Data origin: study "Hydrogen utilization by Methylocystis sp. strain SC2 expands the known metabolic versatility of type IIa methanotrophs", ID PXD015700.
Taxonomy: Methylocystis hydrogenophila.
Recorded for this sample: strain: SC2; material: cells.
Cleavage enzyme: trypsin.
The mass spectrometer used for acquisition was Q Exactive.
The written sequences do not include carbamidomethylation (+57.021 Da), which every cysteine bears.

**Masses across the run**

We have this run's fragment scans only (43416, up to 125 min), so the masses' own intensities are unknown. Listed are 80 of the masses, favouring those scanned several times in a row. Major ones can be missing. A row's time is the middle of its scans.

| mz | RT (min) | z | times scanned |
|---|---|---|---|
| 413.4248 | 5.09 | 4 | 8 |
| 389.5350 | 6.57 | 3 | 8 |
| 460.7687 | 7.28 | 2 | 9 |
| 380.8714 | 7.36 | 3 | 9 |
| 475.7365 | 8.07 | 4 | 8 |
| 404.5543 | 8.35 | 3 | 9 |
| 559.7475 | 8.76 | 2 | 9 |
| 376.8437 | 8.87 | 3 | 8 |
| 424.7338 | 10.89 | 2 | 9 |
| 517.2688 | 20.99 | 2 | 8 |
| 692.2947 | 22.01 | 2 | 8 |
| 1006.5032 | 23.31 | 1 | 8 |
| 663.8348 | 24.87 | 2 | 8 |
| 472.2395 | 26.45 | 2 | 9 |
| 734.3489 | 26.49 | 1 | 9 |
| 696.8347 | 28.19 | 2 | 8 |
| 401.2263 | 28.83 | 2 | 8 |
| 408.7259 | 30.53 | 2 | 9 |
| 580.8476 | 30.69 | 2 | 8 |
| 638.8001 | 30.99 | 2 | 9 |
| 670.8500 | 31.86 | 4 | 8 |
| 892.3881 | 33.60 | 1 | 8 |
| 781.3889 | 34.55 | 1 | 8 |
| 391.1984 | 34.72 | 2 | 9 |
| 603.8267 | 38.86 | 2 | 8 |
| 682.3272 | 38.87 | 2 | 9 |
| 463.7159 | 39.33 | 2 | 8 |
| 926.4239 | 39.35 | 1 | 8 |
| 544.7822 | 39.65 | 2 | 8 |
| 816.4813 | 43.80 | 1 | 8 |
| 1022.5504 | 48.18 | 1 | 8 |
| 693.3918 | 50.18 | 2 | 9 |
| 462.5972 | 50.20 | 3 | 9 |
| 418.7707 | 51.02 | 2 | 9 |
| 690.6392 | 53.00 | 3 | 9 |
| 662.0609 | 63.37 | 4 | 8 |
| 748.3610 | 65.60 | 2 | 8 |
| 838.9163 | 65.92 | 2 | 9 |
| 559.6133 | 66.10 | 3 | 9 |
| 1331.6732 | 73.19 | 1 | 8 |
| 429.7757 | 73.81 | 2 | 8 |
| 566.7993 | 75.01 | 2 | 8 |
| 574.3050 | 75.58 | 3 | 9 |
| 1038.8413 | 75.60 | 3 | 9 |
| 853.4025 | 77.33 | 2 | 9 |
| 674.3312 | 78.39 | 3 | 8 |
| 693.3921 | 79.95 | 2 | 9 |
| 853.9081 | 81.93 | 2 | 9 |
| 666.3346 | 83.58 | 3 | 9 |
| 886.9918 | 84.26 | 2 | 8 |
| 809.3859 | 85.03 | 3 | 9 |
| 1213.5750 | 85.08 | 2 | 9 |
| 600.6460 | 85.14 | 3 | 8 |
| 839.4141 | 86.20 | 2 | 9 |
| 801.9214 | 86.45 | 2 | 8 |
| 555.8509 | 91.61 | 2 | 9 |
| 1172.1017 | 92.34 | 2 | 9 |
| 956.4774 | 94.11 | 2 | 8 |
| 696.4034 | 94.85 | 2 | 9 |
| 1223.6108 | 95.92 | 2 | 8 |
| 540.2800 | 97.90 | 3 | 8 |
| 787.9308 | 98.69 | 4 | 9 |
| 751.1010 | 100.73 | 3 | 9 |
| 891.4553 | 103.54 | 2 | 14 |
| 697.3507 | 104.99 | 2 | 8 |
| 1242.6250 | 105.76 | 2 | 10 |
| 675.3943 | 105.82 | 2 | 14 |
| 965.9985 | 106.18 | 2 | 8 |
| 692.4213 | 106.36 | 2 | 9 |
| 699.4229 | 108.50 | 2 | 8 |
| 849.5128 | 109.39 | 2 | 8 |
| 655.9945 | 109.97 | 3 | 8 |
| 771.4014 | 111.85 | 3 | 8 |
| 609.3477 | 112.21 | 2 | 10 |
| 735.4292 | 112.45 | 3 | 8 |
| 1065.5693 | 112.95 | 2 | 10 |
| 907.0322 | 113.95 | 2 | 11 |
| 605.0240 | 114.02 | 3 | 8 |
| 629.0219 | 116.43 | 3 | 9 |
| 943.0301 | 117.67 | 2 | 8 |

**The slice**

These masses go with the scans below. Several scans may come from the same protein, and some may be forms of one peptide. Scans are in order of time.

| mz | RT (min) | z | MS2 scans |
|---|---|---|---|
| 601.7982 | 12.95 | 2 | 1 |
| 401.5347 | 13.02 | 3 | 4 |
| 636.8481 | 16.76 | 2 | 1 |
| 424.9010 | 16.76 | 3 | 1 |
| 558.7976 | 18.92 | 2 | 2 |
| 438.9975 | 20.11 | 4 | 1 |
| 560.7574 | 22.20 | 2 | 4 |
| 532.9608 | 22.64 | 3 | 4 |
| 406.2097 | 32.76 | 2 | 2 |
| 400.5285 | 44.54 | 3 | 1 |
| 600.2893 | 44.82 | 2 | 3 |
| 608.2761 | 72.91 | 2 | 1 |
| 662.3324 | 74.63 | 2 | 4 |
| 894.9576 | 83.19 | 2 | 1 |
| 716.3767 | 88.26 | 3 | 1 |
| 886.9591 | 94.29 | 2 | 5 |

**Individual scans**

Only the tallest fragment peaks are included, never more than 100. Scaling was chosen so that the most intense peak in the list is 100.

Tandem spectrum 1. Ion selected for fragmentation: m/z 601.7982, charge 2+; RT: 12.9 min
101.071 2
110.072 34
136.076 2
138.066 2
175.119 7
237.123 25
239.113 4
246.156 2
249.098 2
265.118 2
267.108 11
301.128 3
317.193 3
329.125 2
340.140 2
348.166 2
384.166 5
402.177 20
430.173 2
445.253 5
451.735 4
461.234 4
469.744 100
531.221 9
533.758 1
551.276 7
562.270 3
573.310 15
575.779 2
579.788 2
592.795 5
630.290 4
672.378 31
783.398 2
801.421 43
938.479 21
Explained peaks:
175.119,y_1 +R
246.156,y_2 +A
317.193,y_3 +A
445.253,y_4 +Q
573.310,y_5 +Q
672.378,y_6 +V
801.421,y_7 +E
938.479,y_8 +H
469.744,y_8^2
551.276,y_9^2 +Y
265.118,b_2 +TY
402.177,b_3 +H
531.221,b_4 +E
630.290,b_5 +V
461.234,y_8-NH3^2
384.166,b_3-H2O
237.123,a_2
592.795,prec-H2O^2
239.113,int(HE-CO)
249.098,int(HE-H2O)
267.108,int(HE)
301.128,int(YH)
430.173,int(YHE)
101.071,Q immonium
110.072,H immonium
136.076,Y immonium
Best match: TYHEVQQAAR
Match confidence: 99%
Protein: Succinate--CoA ligase [ADP-forming] subunit beta (sucC, A0ABX6EIR5, Methylocystis rosea)

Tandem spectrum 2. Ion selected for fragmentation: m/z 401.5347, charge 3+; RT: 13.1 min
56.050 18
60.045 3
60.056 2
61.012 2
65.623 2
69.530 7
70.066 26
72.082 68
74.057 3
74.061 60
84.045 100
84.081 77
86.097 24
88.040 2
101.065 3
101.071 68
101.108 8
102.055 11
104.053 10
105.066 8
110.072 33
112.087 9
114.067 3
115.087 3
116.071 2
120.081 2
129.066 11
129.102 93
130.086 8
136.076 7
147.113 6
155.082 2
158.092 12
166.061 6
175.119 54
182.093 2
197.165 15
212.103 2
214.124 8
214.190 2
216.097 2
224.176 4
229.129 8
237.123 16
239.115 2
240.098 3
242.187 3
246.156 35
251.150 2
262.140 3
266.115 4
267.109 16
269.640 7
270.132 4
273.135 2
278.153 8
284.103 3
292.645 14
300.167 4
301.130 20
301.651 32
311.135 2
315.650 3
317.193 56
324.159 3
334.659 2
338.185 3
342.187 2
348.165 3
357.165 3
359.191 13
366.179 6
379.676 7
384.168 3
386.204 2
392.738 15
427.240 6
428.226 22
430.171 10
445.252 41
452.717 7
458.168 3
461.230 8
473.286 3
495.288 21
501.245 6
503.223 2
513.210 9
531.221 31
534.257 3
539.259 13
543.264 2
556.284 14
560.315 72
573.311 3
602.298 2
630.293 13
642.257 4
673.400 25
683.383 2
Same neutral mass as scan 1, in a different charge state and at about the same time. Shared peaks include scan 1's b_4, b_5, y_1, y_2, y_3, y_4 and y_5.
Explained peaks:
175.119,y_1 +R
246.156,y_2 +A
317.193,y_3 +A
445.252,y_4 +Q
573.311,y_5 +Q
531.221,b_4
266.115,b_4^2
630.293,b_5 +V
315.650,b_5^2
379.676,b_6^2 +Q
158.092,y_1-NH3
229.129,y_2-NH3
300.167,y_3-NH3
427.240,y_4-H2O
428.226,y_4-NH3
556.284,y_5-NH3
461.230,y_8-NH3^2
384.168,b_3-H2O
513.210,b_4-H2O
74.061,a_1
237.123,a_2
503.223,a_4
602.298,a_5
348.165,int(HEV-H2O)
366.179,int(HEV)
430.171,int(YHE)
72.082,V immonium
84.045,E-H2O immonium
101.071,Q immonium
102.055,E immonium
110.072,H immonium
112.087,R-NH3 immonium
136.076,Y immonium
Best match: TYHEVQQAAR
Match confidence: 99%
Protein: Succinate--CoA ligase [ADP-forming] subunit beta (sucC, A0ABX6EIR5, Methylocystis rosea)

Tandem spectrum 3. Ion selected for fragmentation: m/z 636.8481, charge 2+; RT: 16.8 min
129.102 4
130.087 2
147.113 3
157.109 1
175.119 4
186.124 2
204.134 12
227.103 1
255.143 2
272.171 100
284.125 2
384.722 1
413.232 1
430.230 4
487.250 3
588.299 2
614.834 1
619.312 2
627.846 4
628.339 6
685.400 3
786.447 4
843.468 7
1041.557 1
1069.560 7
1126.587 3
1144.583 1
Explained peaks:
147.113,y_1 +K
204.134,y_2 +G
430.230,y_4 +PE
487.250,y_5 +G
588.299,y_6 +T
685.400,b_6
786.447,b_7 +T
843.468,b_8 +G
1069.560,b_10 +PE
1126.587,b_11 +G
129.102,y_1-H2O
130.087,y_1-NH3
186.124,y_2-H2O
384.722,b_7-H2O^2
413.232,b_8-H2O^2
627.846,prec-H2O^2
628.339,prec-NH3^2
284.125,int(GPE)
Best match: RLVTSQTGPEGK
Match confidence: 90%
Protein: Succinate--CoA ligase [ADP-forming] subunit beta (sucC, A0ABX6EIR5, Methylocystis rosea)

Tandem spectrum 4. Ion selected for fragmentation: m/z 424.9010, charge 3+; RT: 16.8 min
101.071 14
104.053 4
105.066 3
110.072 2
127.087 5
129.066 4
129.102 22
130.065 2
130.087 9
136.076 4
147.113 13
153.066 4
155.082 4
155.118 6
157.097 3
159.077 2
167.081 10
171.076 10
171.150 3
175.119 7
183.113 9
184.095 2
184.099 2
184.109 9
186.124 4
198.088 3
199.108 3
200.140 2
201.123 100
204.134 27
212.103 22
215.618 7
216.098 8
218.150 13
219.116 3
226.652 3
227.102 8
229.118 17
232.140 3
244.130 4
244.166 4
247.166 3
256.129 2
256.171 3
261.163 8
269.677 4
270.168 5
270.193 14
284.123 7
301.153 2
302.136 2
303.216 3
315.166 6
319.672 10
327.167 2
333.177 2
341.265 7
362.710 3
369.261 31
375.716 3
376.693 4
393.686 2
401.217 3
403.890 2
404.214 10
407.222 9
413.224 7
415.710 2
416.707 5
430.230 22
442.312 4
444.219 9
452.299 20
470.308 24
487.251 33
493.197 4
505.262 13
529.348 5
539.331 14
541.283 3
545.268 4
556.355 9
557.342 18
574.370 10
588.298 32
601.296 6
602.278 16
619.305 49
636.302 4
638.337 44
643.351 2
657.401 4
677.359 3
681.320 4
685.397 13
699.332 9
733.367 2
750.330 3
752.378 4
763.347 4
Same neutral mass as scan 3, in a different charge state and at about the same time. Shared peaks include that scan's b_6, y_1, y_2, y_4, y_5 and y_6.
Explained peaks:
147.113,y_1 +K
204.134,y_2 +G
333.177,y_3 +E
430.230,y_4 +P
215.618,y_4^2
487.251,y_5 +G
244.130,y_5^2
588.298,y_6 +T
270.193,b_2 +RL
369.261,b_3 +V
470.308,b_4 +T
557.342,b_5 +S
685.397,b_6 +Q
129.102,y_1-H2O
130.087,y_1-NH3
186.124,y_2-H2O
315.166,y_3-H2O
699.332,y_7-NH3
393.686,y_8-NH3^2
127.087,b_2-NH3^2
452.299,b_4-H2O
226.652,b_4-H2O^2
539.331,b_5-H2O
270.168,b_5-H2O^2
341.265,a_3
442.312,a_4
529.348,a_5
657.401,a_6
256.129,int(TGP)
284.123,int(GPE)
101.071,Q immonium
Best match: RLVTSQTGPEGK
Match confidence: 99%
Protein: Succinate--CoA ligase [ADP-forming] subunit beta (sucC, A0ABX6EIR5, Methylocystis rosea)

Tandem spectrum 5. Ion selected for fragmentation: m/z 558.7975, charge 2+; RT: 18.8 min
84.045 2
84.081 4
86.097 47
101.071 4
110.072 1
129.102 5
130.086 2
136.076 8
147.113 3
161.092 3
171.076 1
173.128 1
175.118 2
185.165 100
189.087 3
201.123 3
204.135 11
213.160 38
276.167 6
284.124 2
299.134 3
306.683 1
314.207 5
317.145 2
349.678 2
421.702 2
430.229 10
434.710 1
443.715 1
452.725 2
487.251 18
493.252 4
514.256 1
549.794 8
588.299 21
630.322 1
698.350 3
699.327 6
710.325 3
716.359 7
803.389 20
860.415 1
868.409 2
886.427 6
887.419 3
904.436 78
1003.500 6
Against scan 4, this peptide measures about 156.10 Da lighter. Recurring here: scan 4's y_1, y_2, y_4, y_5 and y_6. Moved by the same mass: that scan's b_3 to 213.160 (b_2 here), b_4 to 314.207 (b_3 here).
Explained peaks:
147.113,y_1 +K
204.135,y_2 +G
430.229,y_4 +PE
487.251,y_5 +G
588.299,y_6 +T
716.359,y_7 +Q
803.389,y_8 +S
904.436,y_9 +T
452.725,y_9^2
1003.500,y_10 +V
213.160,b_2 +LV
314.207,b_3 +T
129.102,y_1-H2O
130.086,y_1-NH3
698.350,y_7-H2O
699.327,y_7-NH3
349.678,y_7-H2O^2
886.427,y_9-H2O
887.419,y_9-NH3
443.715,y_9-H2O^2
493.252,y_10-H2O^2
185.165,a_2
549.794,prec-H2O^2
161.092,int(TS-CO)
171.076,int(TS-H2O)
173.128,int(VT-CO)
189.087,int(TS)
201.123,int(VT)
284.124,int(GPE)
299.134,int(TSQ-H2O)
317.145,int(TSQ)
84.045,E-H2O immonium
84.081,K-NH3 immonium
86.097,L/I immonium
101.071,Q immonium
Best match: LVTSQTGPEGK
Match confidence: 99%
Protein: Succinate--CoA ligase [ADP-forming] subunit beta (sucC, A0ABX6EIR5, Methylocystis rosea)

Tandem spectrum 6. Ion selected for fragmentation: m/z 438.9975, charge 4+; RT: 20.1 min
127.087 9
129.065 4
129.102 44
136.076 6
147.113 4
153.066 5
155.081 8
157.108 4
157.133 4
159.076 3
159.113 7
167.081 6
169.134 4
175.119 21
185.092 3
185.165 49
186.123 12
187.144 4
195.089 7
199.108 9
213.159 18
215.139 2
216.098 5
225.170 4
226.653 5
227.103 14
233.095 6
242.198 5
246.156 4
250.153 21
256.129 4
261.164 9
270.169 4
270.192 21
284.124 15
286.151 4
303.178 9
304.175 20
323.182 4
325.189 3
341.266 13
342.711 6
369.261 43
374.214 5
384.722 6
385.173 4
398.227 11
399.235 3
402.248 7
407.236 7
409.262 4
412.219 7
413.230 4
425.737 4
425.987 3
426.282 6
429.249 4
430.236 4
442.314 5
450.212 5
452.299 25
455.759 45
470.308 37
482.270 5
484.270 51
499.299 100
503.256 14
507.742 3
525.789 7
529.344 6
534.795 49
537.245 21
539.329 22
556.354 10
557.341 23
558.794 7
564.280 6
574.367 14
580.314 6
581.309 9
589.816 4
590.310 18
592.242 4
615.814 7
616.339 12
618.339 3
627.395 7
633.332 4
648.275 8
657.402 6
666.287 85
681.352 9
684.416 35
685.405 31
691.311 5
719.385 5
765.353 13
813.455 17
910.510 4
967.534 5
Compared with scan 3, this peptide measures about 480.28 Da heavier. Recurring here: that scan's b_6. Shifted by that mass: that scan's y_1 to 627.395 (y_5 here), y_2 to 684.416 (y_6 here), y_4 to 910.510 (y_8 here), y_5 to 967.534 (y_9 here).
Explained peaks:
175.119,y_1 +R
303.178,y_2 +Q
402.248,y_3 +V
499.299,y_4 +P
250.153,y_4^2
627.395,y_5 +K
684.416,y_6 +G
342.711,y_6^2
813.455,y_7 +E
407.236,y_7^2
910.510,y_8 +P
455.759,y_8^2
304.175,y_8^3
967.534,y_9 +G
484.270,y_9^2
323.182,y_9^3
534.795,y_10^2 +T
270.192,b_2 +RL
369.261,b_3 +V
470.308,b_4 +T
557.341,b_5 +S
685.405,b_6 +Q
157.108,y_1-H2O
286.151,y_2-NH3
482.270,y_4-NH3
398.227,y_7-H2O^2
525.789,y_10-H2O^2
589.816,y_11-H2O^2
590.310,y_11-NH3^2
633.332,y_12-H2O^2
127.087,b_2-NH3^2
452.299,b_4-H2O
226.653,b_4-H2O^2
539.329,b_5-H2O
270.169,b_5-H2O^2
384.722,b_7-H2O^2
413.230,b_8-H2O^2
242.198,a_2
341.266,a_3
442.314,a_4
529.344,a_5
657.402,a_6
155.081,int(GP)
159.076,int(TG)
185.165,int(LV-CO)
186.123,int(GK)
199.108,int(PE-CO)
213.159,int(LV)
216.098,int(SQ)
227.103,int(PE)
256.129,int(TGP)
284.124,int(GPE)
325.189,int(PVQ)
385.173,int(TGPE)
412.219,int(PEGK)
Best match: RLVTSQTGPEGKPVQR
Match confidence: 99%
Protein: Succinate--CoA ligase [ADP-forming] subunit beta (sucC, A0ABX6EIR5, Methylocystis rosea)

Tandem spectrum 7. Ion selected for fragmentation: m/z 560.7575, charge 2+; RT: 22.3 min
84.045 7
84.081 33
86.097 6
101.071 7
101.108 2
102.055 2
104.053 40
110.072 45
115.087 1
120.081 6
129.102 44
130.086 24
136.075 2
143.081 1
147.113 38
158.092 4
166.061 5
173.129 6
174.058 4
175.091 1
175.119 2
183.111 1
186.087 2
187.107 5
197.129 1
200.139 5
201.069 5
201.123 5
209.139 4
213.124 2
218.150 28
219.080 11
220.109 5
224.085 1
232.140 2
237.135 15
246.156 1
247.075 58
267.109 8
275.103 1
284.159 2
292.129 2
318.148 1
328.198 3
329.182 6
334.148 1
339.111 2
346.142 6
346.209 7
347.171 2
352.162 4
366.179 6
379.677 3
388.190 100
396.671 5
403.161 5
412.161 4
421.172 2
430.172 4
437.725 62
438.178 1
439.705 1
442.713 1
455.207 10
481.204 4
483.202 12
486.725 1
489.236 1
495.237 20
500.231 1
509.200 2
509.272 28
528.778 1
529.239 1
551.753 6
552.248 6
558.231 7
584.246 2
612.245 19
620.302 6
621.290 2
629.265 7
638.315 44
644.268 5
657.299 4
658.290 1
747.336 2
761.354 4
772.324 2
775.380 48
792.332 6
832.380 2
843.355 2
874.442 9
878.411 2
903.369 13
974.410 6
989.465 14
Explained peaks:
147.113,y_1 +K
218.150,y_2 +A
346.209,y_3 +Q
509.272,y_4 +Y
638.315,y_5 +E
775.380,y_6 +H
388.190,y_6^2
874.442,y_7 +V
437.725,y_7^2
989.465,y_8 +D
495.237,y_8^2
247.075,b_2 +MD
346.142,b_3 +V
483.202,b_4 +H
612.245,b_5 +E
903.369,b_7 +YQ
974.410,b_8 +A
129.102,y_1-H2O
130.086,y_1-NH3
200.139,y_2-H2O
201.123,y_2-NH3
328.198,y_3-H2O
329.182,y_3-NH3
620.302,y_5-H2O
621.290,y_5-NH3
379.677,y_6-NH3^2
486.725,y_8-NH3^2
219.080,a_2
318.148,a_3
455.207,a_4
584.246,a_5
551.753,prec-H2O^2
552.248,prec-NH3^2
209.139,int(VH-CO)
237.135,int(VH)
267.109,int(HE)
292.129,int(YQ)
352.162,int(DVH)
366.179,int(VHE)
403.161,int(EYQ-H2O)
412.161,int(HEY-H2O)
421.172,int(EYQ)
430.172,int(HEY)
481.204,int(DVHE)
529.239,int(VHEY)
558.231,int(HEYQ)
84.045,E-H2O immonium
84.081,K-NH3 immonium
101.071,Q immonium
101.108,K immonium
102.055,E immonium
104.053,M immonium
110.072,H immonium
136.075,Y immonium
Best match: MDVHEYQAK
Match confidence: 99%
Protein: Succinate--CoA ligase [ADP-forming] subunit beta (sucC, A0ABX6EIR5, Methylocystis rosea)

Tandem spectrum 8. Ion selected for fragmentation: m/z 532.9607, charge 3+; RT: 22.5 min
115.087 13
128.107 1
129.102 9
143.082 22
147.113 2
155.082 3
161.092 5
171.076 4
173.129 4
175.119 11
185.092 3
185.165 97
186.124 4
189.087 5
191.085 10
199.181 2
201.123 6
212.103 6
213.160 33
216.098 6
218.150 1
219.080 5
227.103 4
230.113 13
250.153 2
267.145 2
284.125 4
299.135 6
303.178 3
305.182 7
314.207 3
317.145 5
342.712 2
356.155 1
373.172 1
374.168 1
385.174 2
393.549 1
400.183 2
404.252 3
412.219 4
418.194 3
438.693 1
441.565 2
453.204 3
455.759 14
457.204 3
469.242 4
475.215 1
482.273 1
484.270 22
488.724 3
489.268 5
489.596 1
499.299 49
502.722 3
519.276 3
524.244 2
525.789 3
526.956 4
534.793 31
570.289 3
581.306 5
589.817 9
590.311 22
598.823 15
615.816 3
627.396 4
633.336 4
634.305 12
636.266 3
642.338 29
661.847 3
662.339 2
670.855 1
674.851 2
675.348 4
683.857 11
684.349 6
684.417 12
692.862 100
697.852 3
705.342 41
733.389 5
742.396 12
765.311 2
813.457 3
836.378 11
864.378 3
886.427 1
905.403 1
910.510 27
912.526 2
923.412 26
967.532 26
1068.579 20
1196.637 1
Relative to scan 6, the neutral mass is about 156.10 Da lighter. The peaks in common include that scan's y_6, y_6^2, y_7, y_8, y_8^2, y_9, y_9^2 and y_10^2. Shifted by that mass: that scan's b_3 to 213.160 (b_2 here), b_4 to 314.207 (b_3 here).
Explained peaks:
175.119,y_1 +R
303.178,y_2 +Q
499.299,y_4 +PV
250.153,y_4^2
627.396,y_5 +K
684.417,y_6 +G
342.712,y_6^2
813.457,y_7 +E
910.510,y_8 +P
455.759,y_8^2
967.532,y_9 +G
484.270,y_9^2
1068.579,y_10 +T
534.793,y_10^2
1196.637,y_11 +Q
598.823,y_11^2
642.338,y_12^2 +S
692.862,y_13^2 +T
742.396,y_14^2 +V
213.160,b_2 +LV
314.207,b_3 +T
482.273,y_4-NH3
525.789,y_10-H2O^2
590.311,y_11-NH3^2
633.336,y_12-H2O^2
683.857,y_13-H2O^2
684.349,y_13-NH3^2
733.389,y_14-H2O^2
185.165,a_2
526.956,prec-H2O^3
155.082,int(GP)
161.092,int(TS-CO)
171.076,int(TS-H2O)
173.129,int(VT-CO)
186.124,int(GK)
189.087,int(TS)
201.123,int(VT)
212.103,int(QT-H2O)
216.098,int(SQ)
227.103,int(PE)
230.113,int(QT)
284.125,int(GPE)
299.135,int(TSQ-H2O)
317.145,int(TSQ)
374.168,int(SQTG)
385.174,int(TGPE)
412.219,int(PEGK)
418.194,int(TSQT)
Best match: LVTSQTGPEGKPVQR
Match confidence: 99%
Protein: Succinate--CoA ligase [ADP-forming] subunit beta (sucC, A0ABX6EIR5, Methylocystis rosea)

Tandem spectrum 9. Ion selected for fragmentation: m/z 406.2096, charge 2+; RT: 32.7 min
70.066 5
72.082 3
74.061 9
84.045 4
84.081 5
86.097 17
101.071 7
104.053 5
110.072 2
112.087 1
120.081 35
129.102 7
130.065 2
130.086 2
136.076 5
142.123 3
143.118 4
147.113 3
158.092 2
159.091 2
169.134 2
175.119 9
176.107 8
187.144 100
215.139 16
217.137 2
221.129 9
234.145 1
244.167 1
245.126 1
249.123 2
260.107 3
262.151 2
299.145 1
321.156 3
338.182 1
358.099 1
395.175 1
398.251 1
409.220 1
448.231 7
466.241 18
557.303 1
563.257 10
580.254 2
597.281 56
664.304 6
Explained peaks:
175.119,y_1 +R
338.182,y_2 +Y
409.220,y_3 +A
466.241,y_4 +G
597.281,y_5 +M
299.145,y_5^2
215.139,b_2 +TI
158.092,y_1-NH3
321.156,y_2-NH3
448.231,y_4-H2O
580.254,y_5-NH3
74.061,a_1
187.144,a_2
260.107,int(MGA)
86.097,L/I immonium
104.053,M immonium
112.087,R-NH3 immonium
136.076,Y immonium
Best match: TIMGAYR
Match confidence: 99%
Protein: Succinate--CoA ligase [ADP-forming] subunit beta (sucC, A0ABX6EIR5, Methylocystis rosea)

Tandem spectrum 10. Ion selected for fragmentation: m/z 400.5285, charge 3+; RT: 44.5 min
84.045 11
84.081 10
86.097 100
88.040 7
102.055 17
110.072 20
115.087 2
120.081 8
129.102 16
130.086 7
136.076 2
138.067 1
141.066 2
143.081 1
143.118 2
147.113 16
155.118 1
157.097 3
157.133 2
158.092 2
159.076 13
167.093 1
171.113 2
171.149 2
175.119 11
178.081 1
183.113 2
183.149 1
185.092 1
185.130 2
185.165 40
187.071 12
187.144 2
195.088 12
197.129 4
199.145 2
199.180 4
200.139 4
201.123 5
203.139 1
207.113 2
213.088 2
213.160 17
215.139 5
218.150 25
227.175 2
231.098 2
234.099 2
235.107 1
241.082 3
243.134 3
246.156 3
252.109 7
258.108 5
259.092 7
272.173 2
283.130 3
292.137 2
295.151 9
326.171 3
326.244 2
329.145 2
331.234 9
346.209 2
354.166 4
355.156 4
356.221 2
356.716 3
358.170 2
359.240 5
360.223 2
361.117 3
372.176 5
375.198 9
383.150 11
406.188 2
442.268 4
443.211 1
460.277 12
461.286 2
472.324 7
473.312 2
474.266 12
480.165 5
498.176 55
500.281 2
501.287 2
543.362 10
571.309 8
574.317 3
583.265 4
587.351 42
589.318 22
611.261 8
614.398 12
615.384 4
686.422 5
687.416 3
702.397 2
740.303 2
Explained peaks:
147.113,y_1 +K
218.150,y_2 +A
331.234,y_3 +I
460.277,y_4 +E
589.318,y_5 +E
702.397,y_6 +I
195.088,b_2 +HG
252.109,b_3 +G
383.150,b_4 +M
498.176,b_5 +D
611.261,b_6 +I
740.303,b_7 +E
129.102,y_1-H2O
130.086,y_1-NH3
200.139,y_2-H2O
201.123,y_2-NH3
442.268,y_4-H2O
571.309,y_5-H2O
234.099,b_3-H2O
480.165,b_5-H2O
167.093,a_2
355.156,a_4
583.265,a_6
157.133,int(IA-CO)
185.130,int(IA)
215.139,int(IE-CO)
231.098,int(EE-CO)
241.082,int(EE-H2O)
243.134,int(IE)
259.092,int(EE)
354.166,int(IEE-H2O)
361.117,int(GGMD)
372.176,int(IEE)
443.211,int(EEIA)
84.045,E-H2O immonium
84.081,K-NH3 immonium
86.097,L/I immonium
88.040,D immonium
102.055,E immonium
110.072,H immonium
Best match: HGGMDIEEIAK
Match confidence: 99%
Protein: Succinate--CoA ligase [ADP-forming] subunit beta (sucC, A0ABX6EIR5, Methylocystis rosea)
Probable second peptide in the scan: LVLVAER/2 at m/z 400.25, with y_1 175.119, b_2 213.160, b_3 326.244, y_3 375.198, y_4 474.266, y_5 587.351, y_6 686.422

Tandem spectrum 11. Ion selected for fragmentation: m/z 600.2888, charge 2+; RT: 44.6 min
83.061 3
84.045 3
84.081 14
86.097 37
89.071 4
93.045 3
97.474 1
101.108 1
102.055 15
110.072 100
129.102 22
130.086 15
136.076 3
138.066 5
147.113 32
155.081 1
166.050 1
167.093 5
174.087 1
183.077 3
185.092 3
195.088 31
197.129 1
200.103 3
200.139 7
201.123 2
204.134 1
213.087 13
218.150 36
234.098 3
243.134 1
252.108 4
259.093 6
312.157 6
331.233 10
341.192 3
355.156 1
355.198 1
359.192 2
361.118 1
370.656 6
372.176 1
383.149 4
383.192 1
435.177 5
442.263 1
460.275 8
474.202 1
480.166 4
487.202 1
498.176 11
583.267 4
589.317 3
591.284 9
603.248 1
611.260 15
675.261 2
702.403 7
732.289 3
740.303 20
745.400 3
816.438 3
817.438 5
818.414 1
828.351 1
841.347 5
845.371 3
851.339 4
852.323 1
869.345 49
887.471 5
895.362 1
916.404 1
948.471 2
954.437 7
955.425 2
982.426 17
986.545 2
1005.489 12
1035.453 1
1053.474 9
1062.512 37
Same neutral mass as scan 10, in a different charge state and at about the same time. Recurring here: scan 10's b_6, b_7, y_1, y_2, y_3, y_4, y_5 and y_6.
Explained peaks:
147.113,y_1 +K
218.150,y_2 +A
331.233,y_3 +I
460.275,y_4 +E
589.317,y_5 +E
702.403,y_6 +I
948.471,y_8 +MD
1005.489,y_9 +G
1062.512,y_10 +G
195.088,b_2 +HG
252.108,b_3 +G
383.149,b_4 +M
498.176,b_5 +D
611.260,b_6 +I
740.303,b_7 +E
370.656,b_7^2
869.345,b_8 +E
435.177,b_8^2
982.426,b_9 +I
1053.474,b_10 +A
129.102,y_1-H2O
130.086,y_1-NH3
200.139,y_2-H2O
201.123,y_2-NH3
442.263,y_4-H2O
234.098,b_3-H2O
480.166,b_5-H2O
851.339,b_8-H2O
1035.453,b_10-H2O
167.093,a_2
355.156,a_4
583.267,a_6
841.347,a_8
954.437,a_9
591.284,prec-H2O^2
243.134,int(IE)
259.093,int(EE)
361.118,int(GGMD)
372.176,int(IEE)
487.202,int(DIEE)
84.045,E-H2O immonium
84.081,K-NH3 immonium
86.097,L/I immonium
101.108,K immonium
102.055,E immonium
110.072,H immonium
Best match: HGGMDIEEIAK
Match confidence: 99%
Protein: Succinate--CoA ligase [ADP-forming] subunit beta (sucC, A0ABX6EIR5, Methylocystis rosea)

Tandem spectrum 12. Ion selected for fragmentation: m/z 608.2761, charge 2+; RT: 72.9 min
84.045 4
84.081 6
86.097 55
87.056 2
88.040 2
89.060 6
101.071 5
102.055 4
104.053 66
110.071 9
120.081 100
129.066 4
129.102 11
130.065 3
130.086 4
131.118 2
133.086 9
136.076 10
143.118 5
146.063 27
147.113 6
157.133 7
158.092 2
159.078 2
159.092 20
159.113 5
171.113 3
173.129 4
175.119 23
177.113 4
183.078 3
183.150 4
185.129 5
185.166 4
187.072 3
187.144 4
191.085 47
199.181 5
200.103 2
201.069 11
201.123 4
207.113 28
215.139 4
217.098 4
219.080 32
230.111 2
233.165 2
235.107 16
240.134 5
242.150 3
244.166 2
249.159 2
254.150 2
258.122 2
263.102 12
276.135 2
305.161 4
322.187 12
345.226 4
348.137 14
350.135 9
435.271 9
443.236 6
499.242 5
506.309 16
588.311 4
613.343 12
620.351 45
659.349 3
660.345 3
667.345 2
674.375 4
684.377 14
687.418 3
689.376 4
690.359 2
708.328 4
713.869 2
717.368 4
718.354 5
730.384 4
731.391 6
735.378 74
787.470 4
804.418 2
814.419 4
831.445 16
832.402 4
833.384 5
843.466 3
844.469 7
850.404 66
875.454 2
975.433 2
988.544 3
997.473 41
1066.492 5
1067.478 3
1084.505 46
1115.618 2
Explained peaks:
175.119,y_1 +R
322.187,y_2 +F
435.271,y_3 +L
506.309,y_4 +A
620.351,y_5 +N
735.378,y_6 +D
850.404,y_7 +D
997.473,y_8 +F
499.242,y_8^2
1084.505,y_9 +S
219.080,b_2 +MS
158.092,y_1-NH3
305.161,y_2-NH3
717.368,y_6-H2O
718.354,y_6-NH3
832.402,y_7-H2O
833.384,y_7-NH3
1066.492,y_9-H2O
1067.478,y_9-NH3
201.069,b_2-H2O
348.137,b_3-H2O
191.085,a_2
157.133,int(AL-CO)
185.129,int(AL)
207.113,int(SF-CO)
217.098,int(SF-H2O)
235.107,int(SF)
263.102,int(FD)
350.135,int(SFD)
86.097,L/I immonium
87.056,N immonium
88.040,D immonium
104.053,M immonium
120.081,F immonium
Best match: MSFDDNALFR
Match confidence: 99%
Protein: Succinate--CoA ligase [ADP-forming] subunit beta (sucC, A0ABX6EIR5, Methylocystis rosea)

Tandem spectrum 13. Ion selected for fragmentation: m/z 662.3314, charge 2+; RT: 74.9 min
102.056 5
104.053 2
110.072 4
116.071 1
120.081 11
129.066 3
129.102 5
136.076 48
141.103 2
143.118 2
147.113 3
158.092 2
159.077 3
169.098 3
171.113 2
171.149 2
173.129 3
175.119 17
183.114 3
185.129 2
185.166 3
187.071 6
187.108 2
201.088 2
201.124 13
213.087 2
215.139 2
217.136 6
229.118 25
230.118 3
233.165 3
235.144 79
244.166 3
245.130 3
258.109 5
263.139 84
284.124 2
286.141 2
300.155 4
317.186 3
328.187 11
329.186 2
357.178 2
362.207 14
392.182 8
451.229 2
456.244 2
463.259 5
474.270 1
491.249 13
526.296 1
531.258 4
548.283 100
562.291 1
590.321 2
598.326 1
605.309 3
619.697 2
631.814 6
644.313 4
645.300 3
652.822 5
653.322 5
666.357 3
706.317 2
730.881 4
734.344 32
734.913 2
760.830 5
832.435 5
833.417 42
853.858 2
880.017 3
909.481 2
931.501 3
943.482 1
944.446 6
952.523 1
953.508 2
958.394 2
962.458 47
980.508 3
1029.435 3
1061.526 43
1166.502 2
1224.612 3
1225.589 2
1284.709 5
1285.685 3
Explained peaks:
175.119,y_1 +R
451.229,y_3 +FE
548.283,y_4 +P
734.344,y_6 +AD
833.417,y_7 +V
962.458,y_8 +E
1061.526,y_9 +V
263.139,b_2 +VY
362.207,b_3 +V
491.249,b_4 +E
590.321,b_5 +V
158.092,y_1-NH3
645.300,y_5-H2O
944.446,y_8-H2O
245.130,b_2-H2O
235.144,a_2
653.322,prec-H2O^2
143.118,int(VA-CO)
159.077,int(AD-CO)
171.113,int(VA)
187.071,int(AD)
201.124,int(VE-CO)
213.087,int(DP)
229.118,int(VE)
284.124,int(ADP)
286.141,int(VAD)
300.155,int(EVA)
328.187,int(VEV)
392.182,int(YVE)
102.056,E immonium
120.081,F immonium
136.076,Y immonium
Best match: VYVEVADPFER
Match confidence: 99%
Protein: Succinate--CoA ligase [ADP-forming] subunit beta (sucC, A0ABX6EIR5, Methylocystis rosea)

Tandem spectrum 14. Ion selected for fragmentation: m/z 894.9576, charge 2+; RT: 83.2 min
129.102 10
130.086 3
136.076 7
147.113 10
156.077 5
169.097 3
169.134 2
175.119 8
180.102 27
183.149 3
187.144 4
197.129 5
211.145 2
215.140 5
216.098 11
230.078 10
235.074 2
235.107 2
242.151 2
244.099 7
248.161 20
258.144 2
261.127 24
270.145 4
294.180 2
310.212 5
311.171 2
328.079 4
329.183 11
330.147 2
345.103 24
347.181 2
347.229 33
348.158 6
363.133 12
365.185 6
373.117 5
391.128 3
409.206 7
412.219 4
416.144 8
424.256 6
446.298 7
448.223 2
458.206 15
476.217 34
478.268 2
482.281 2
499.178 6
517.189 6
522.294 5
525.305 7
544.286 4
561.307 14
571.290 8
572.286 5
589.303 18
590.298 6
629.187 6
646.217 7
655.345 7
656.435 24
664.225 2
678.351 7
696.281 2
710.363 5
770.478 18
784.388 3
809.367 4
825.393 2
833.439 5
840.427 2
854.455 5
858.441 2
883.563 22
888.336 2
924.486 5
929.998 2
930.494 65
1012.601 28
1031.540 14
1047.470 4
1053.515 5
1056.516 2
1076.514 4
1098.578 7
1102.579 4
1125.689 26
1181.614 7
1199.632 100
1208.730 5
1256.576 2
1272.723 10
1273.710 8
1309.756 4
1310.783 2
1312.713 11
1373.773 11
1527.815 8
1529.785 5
Explained peaks:
147.113,y_1 +K
248.161,y_2 +T
347.229,y_3 +V
446.298,y_4 +V
656.435,y_6 +PL
770.478,y_7 +N
883.563,y_8 +I
1012.601,y_9 +E
1125.689,y_10 +L
1272.723,y_11 +M[Oxidation]
1373.773,y_12 +T
230.078,b_2 +DN
345.103,b_3 +D
416.144,b_4 +A
517.189,b_5 +T
664.225,b_6 +M[Oxidation]
129.102,y_1-H2O
130.086,y_1-NH3
1208.730,y_11-CH4SO
328.079,b_3-NH3
499.178,b_5-H2O
646.217,b_6-H2O
888.336,b_8-H2O
310.212,int(PLV)
424.256,int(NPLV)
Best match: DNDATM[Oxidation]LEINPLVVTK
Match confidence: 99%
Protein: Succinate--CoA ligase [ADP-forming] subunit beta (sucC, A0ABX6EIR5, Methylocystis rosea)

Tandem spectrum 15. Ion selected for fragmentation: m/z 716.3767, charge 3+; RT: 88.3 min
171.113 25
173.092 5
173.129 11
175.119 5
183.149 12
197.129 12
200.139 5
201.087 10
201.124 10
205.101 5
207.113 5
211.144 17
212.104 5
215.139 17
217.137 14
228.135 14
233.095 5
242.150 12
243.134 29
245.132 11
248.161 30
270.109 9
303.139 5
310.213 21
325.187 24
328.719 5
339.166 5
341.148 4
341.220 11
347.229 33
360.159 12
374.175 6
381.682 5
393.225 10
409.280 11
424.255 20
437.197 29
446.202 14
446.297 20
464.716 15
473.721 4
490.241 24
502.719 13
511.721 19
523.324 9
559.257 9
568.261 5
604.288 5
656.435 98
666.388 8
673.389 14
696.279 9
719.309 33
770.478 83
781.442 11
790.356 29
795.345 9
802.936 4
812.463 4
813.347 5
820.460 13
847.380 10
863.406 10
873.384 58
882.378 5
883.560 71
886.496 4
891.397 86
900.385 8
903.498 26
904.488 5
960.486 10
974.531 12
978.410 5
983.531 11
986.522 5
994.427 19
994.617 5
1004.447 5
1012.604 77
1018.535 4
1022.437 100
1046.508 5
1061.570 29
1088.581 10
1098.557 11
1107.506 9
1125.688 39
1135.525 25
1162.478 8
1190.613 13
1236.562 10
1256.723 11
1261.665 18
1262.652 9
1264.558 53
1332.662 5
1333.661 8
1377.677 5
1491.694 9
Compared with scan 14, the neutral mass is about 358.21 Da heavier. Shared peaks include that scan's y_2, y_3, y_4, y_6, y_7, y_8, y_9 and y_10. Moved by the same mass: that scan's b_6 to 1022.437 (b_9 here).
Explained peaks:
248.161,y_2 +TK
347.229,y_3 +V
446.297,y_4 +V
656.435,y_6 +PL
328.719,y_6^2
770.478,y_7 +N
883.560,y_8 +I
1012.604,y_9 +E
1125.688,y_10 +L
1256.723,y_11 +M
490.241,b_4
604.288,b_5 +N
719.309,b_6 +D
360.159,b_6^2
790.356,b_7 +A
891.397,b_8 +T
446.202,b_8^2
1022.437,b_9 +M
511.721,b_9^2
1135.525,b_10 +L
568.261,b_10^2
1264.558,b_11 +E
1491.694,b_13 +IN
215.139,y_4-NH3^2
873.384,b_8-H2O
437.197,b_8-H2O^2
502.719,b_9-H2O^2
559.257,b_10-H2O^2
863.406,a_8
1236.562,a_11
173.092,int(AT)
173.129,int(VT-CO)
183.149,int(PL-CO)
200.139,int(IN-CO)
201.124,int(VT)
205.101,int(TM-CO)
211.144,int(PL)
212.104,int(NP)
217.137,int(ML-CO)
228.135,int(IN)
233.095,int(TM)
243.134,int(LE)
245.132,int(ML)
310.213,int(PLV)
325.187,int(INP)
374.175,int(MLE)
409.280,int(PLVV)
424.255,int(NPLV)
Best match: AFRDNDATMLEINPLVVTK
Match confidence: 99%
Protein: Succinate--CoA ligase [ADP-forming] subunit beta (sucC, A0ABX6EIR5, Methylocystis rosea)

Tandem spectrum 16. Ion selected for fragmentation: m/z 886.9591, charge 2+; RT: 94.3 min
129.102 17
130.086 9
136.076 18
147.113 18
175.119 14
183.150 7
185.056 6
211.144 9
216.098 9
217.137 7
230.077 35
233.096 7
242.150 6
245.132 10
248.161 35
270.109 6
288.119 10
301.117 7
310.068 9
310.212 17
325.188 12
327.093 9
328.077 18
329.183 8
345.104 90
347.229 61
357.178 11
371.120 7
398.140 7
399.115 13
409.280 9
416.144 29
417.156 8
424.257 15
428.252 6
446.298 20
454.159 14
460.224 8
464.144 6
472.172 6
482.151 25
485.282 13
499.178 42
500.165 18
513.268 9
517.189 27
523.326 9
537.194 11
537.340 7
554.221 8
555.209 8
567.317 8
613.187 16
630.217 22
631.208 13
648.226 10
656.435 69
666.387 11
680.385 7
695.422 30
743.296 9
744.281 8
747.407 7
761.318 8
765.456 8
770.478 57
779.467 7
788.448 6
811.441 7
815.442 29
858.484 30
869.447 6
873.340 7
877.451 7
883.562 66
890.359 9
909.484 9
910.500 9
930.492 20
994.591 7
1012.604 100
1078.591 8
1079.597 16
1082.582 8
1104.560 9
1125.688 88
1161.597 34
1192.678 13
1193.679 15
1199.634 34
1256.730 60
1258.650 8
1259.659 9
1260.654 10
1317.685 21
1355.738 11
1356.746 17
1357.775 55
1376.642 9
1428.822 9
Compared with scan 14, this peptide measures about 16.00 Da lighter. Shared peaks include scan 14's y_2, y_3, y_4, y_6, y_7, y_8, y_9 and y_10. Shifted by that mass: that scan's b_6 to 648.226, y_11 to 1256.730, y_12 to 1357.775.
Explained peaks:
147.113,y_1 +K
248.161,y_2 +T
347.229,y_3 +V
446.298,y_4 +V
656.435,y_6 +PL
770.478,y_7 +N
883.562,y_8 +I
1012.604,y_9 +E
1125.688,y_10 +L
1256.730,y_11 +M
1357.775,y_12 +T
1428.822,y_13 +A
230.077,b_2 +DN
345.104,b_3 +D
416.144,b_4 +A
517.189,b_5 +T
648.226,b_6 +M
761.318,b_7 +L
890.359,b_8 +E
129.102,y_1-H2O
130.086,y_1-NH3
994.591,y_9-H2O
327.093,b_3-H2O
328.077,b_3-NH3
399.115,b_4-NH3
499.178,b_5-H2O
500.165,b_5-NH3
630.217,b_6-H2O
631.208,b_6-NH3
743.296,b_7-H2O
744.281,b_7-NH3
183.150,int(PL-CO)
211.144,int(PL)
217.137,int(ML-CO)
233.096,int(TM)
245.132,int(ML)
270.109,int(DAT-H2O)
288.119,int(DAT)
301.117,int(NDA)
310.212,int(PLV)
325.188,int(INP)
357.178,int(EIN)
409.280,int(PLVV)
424.257,int(NPLV)
Best match: DNDATMLEINPLVVTK
Match confidence: 99%
Protein: Succinate--CoA ligase [ADP-forming] subunit beta (sucC, A0ABX6EIR5, Methylocystis rosea)
Probable second peptide in the scan: VDAGLGVGGQMLQEALSK/2 at m/z 886.96, with b_6 513.268, y_7 788.448, y_11 1161.597, y_12 1260.654, y_13 1317.685

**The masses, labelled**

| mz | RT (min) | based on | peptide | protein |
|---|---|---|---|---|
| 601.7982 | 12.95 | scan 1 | TYHEVQQAAR | sucC |
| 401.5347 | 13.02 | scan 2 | TYHEVQQAAR | sucC |
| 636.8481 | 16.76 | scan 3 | RLVTSQTGPEGK | sucC |
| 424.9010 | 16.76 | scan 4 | RLVTSQTGPEGK | sucC |
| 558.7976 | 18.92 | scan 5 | LVTSQTGPEGK | sucC |
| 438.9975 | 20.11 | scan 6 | RLVTSQTGPEGKPVQR | sucC |
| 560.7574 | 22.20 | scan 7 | MDVHEYQAK | sucC |
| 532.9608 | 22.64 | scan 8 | LVTSQTGPEGKPVQR | sucC |
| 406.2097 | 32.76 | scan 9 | TIMGAYR | sucC |
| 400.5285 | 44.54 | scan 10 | HGGMDIEEIAK | sucC |
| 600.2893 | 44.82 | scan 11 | HGGMDIEEIAK | sucC |
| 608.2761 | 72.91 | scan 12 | MSFDDNALFR | sucC |
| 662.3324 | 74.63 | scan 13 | VYVEVADPFER | sucC |
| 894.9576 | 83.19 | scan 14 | DNDATM[Oxidation]LEINPLVVTK | sucC |
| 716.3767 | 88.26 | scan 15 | AFRDNDATMLEINPLVVTK | sucC |
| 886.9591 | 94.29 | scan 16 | DNDATMLEINPLVVTK | sucC |

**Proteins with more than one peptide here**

- Scans 1, 2, 3, 4, 5, 6, 7, 8, 9, 10, 11, 12, 13, 14, 15 and 16: 12 peptides of Succinate--CoA ligase [ADP-forming] subunit beta (sucC, A0ABX6EIR5, Methylocystis rosea). These scans cover residues 1-9, 65-74, 80-106, 128-138, 180-205 and 216-225 of its 390 residues.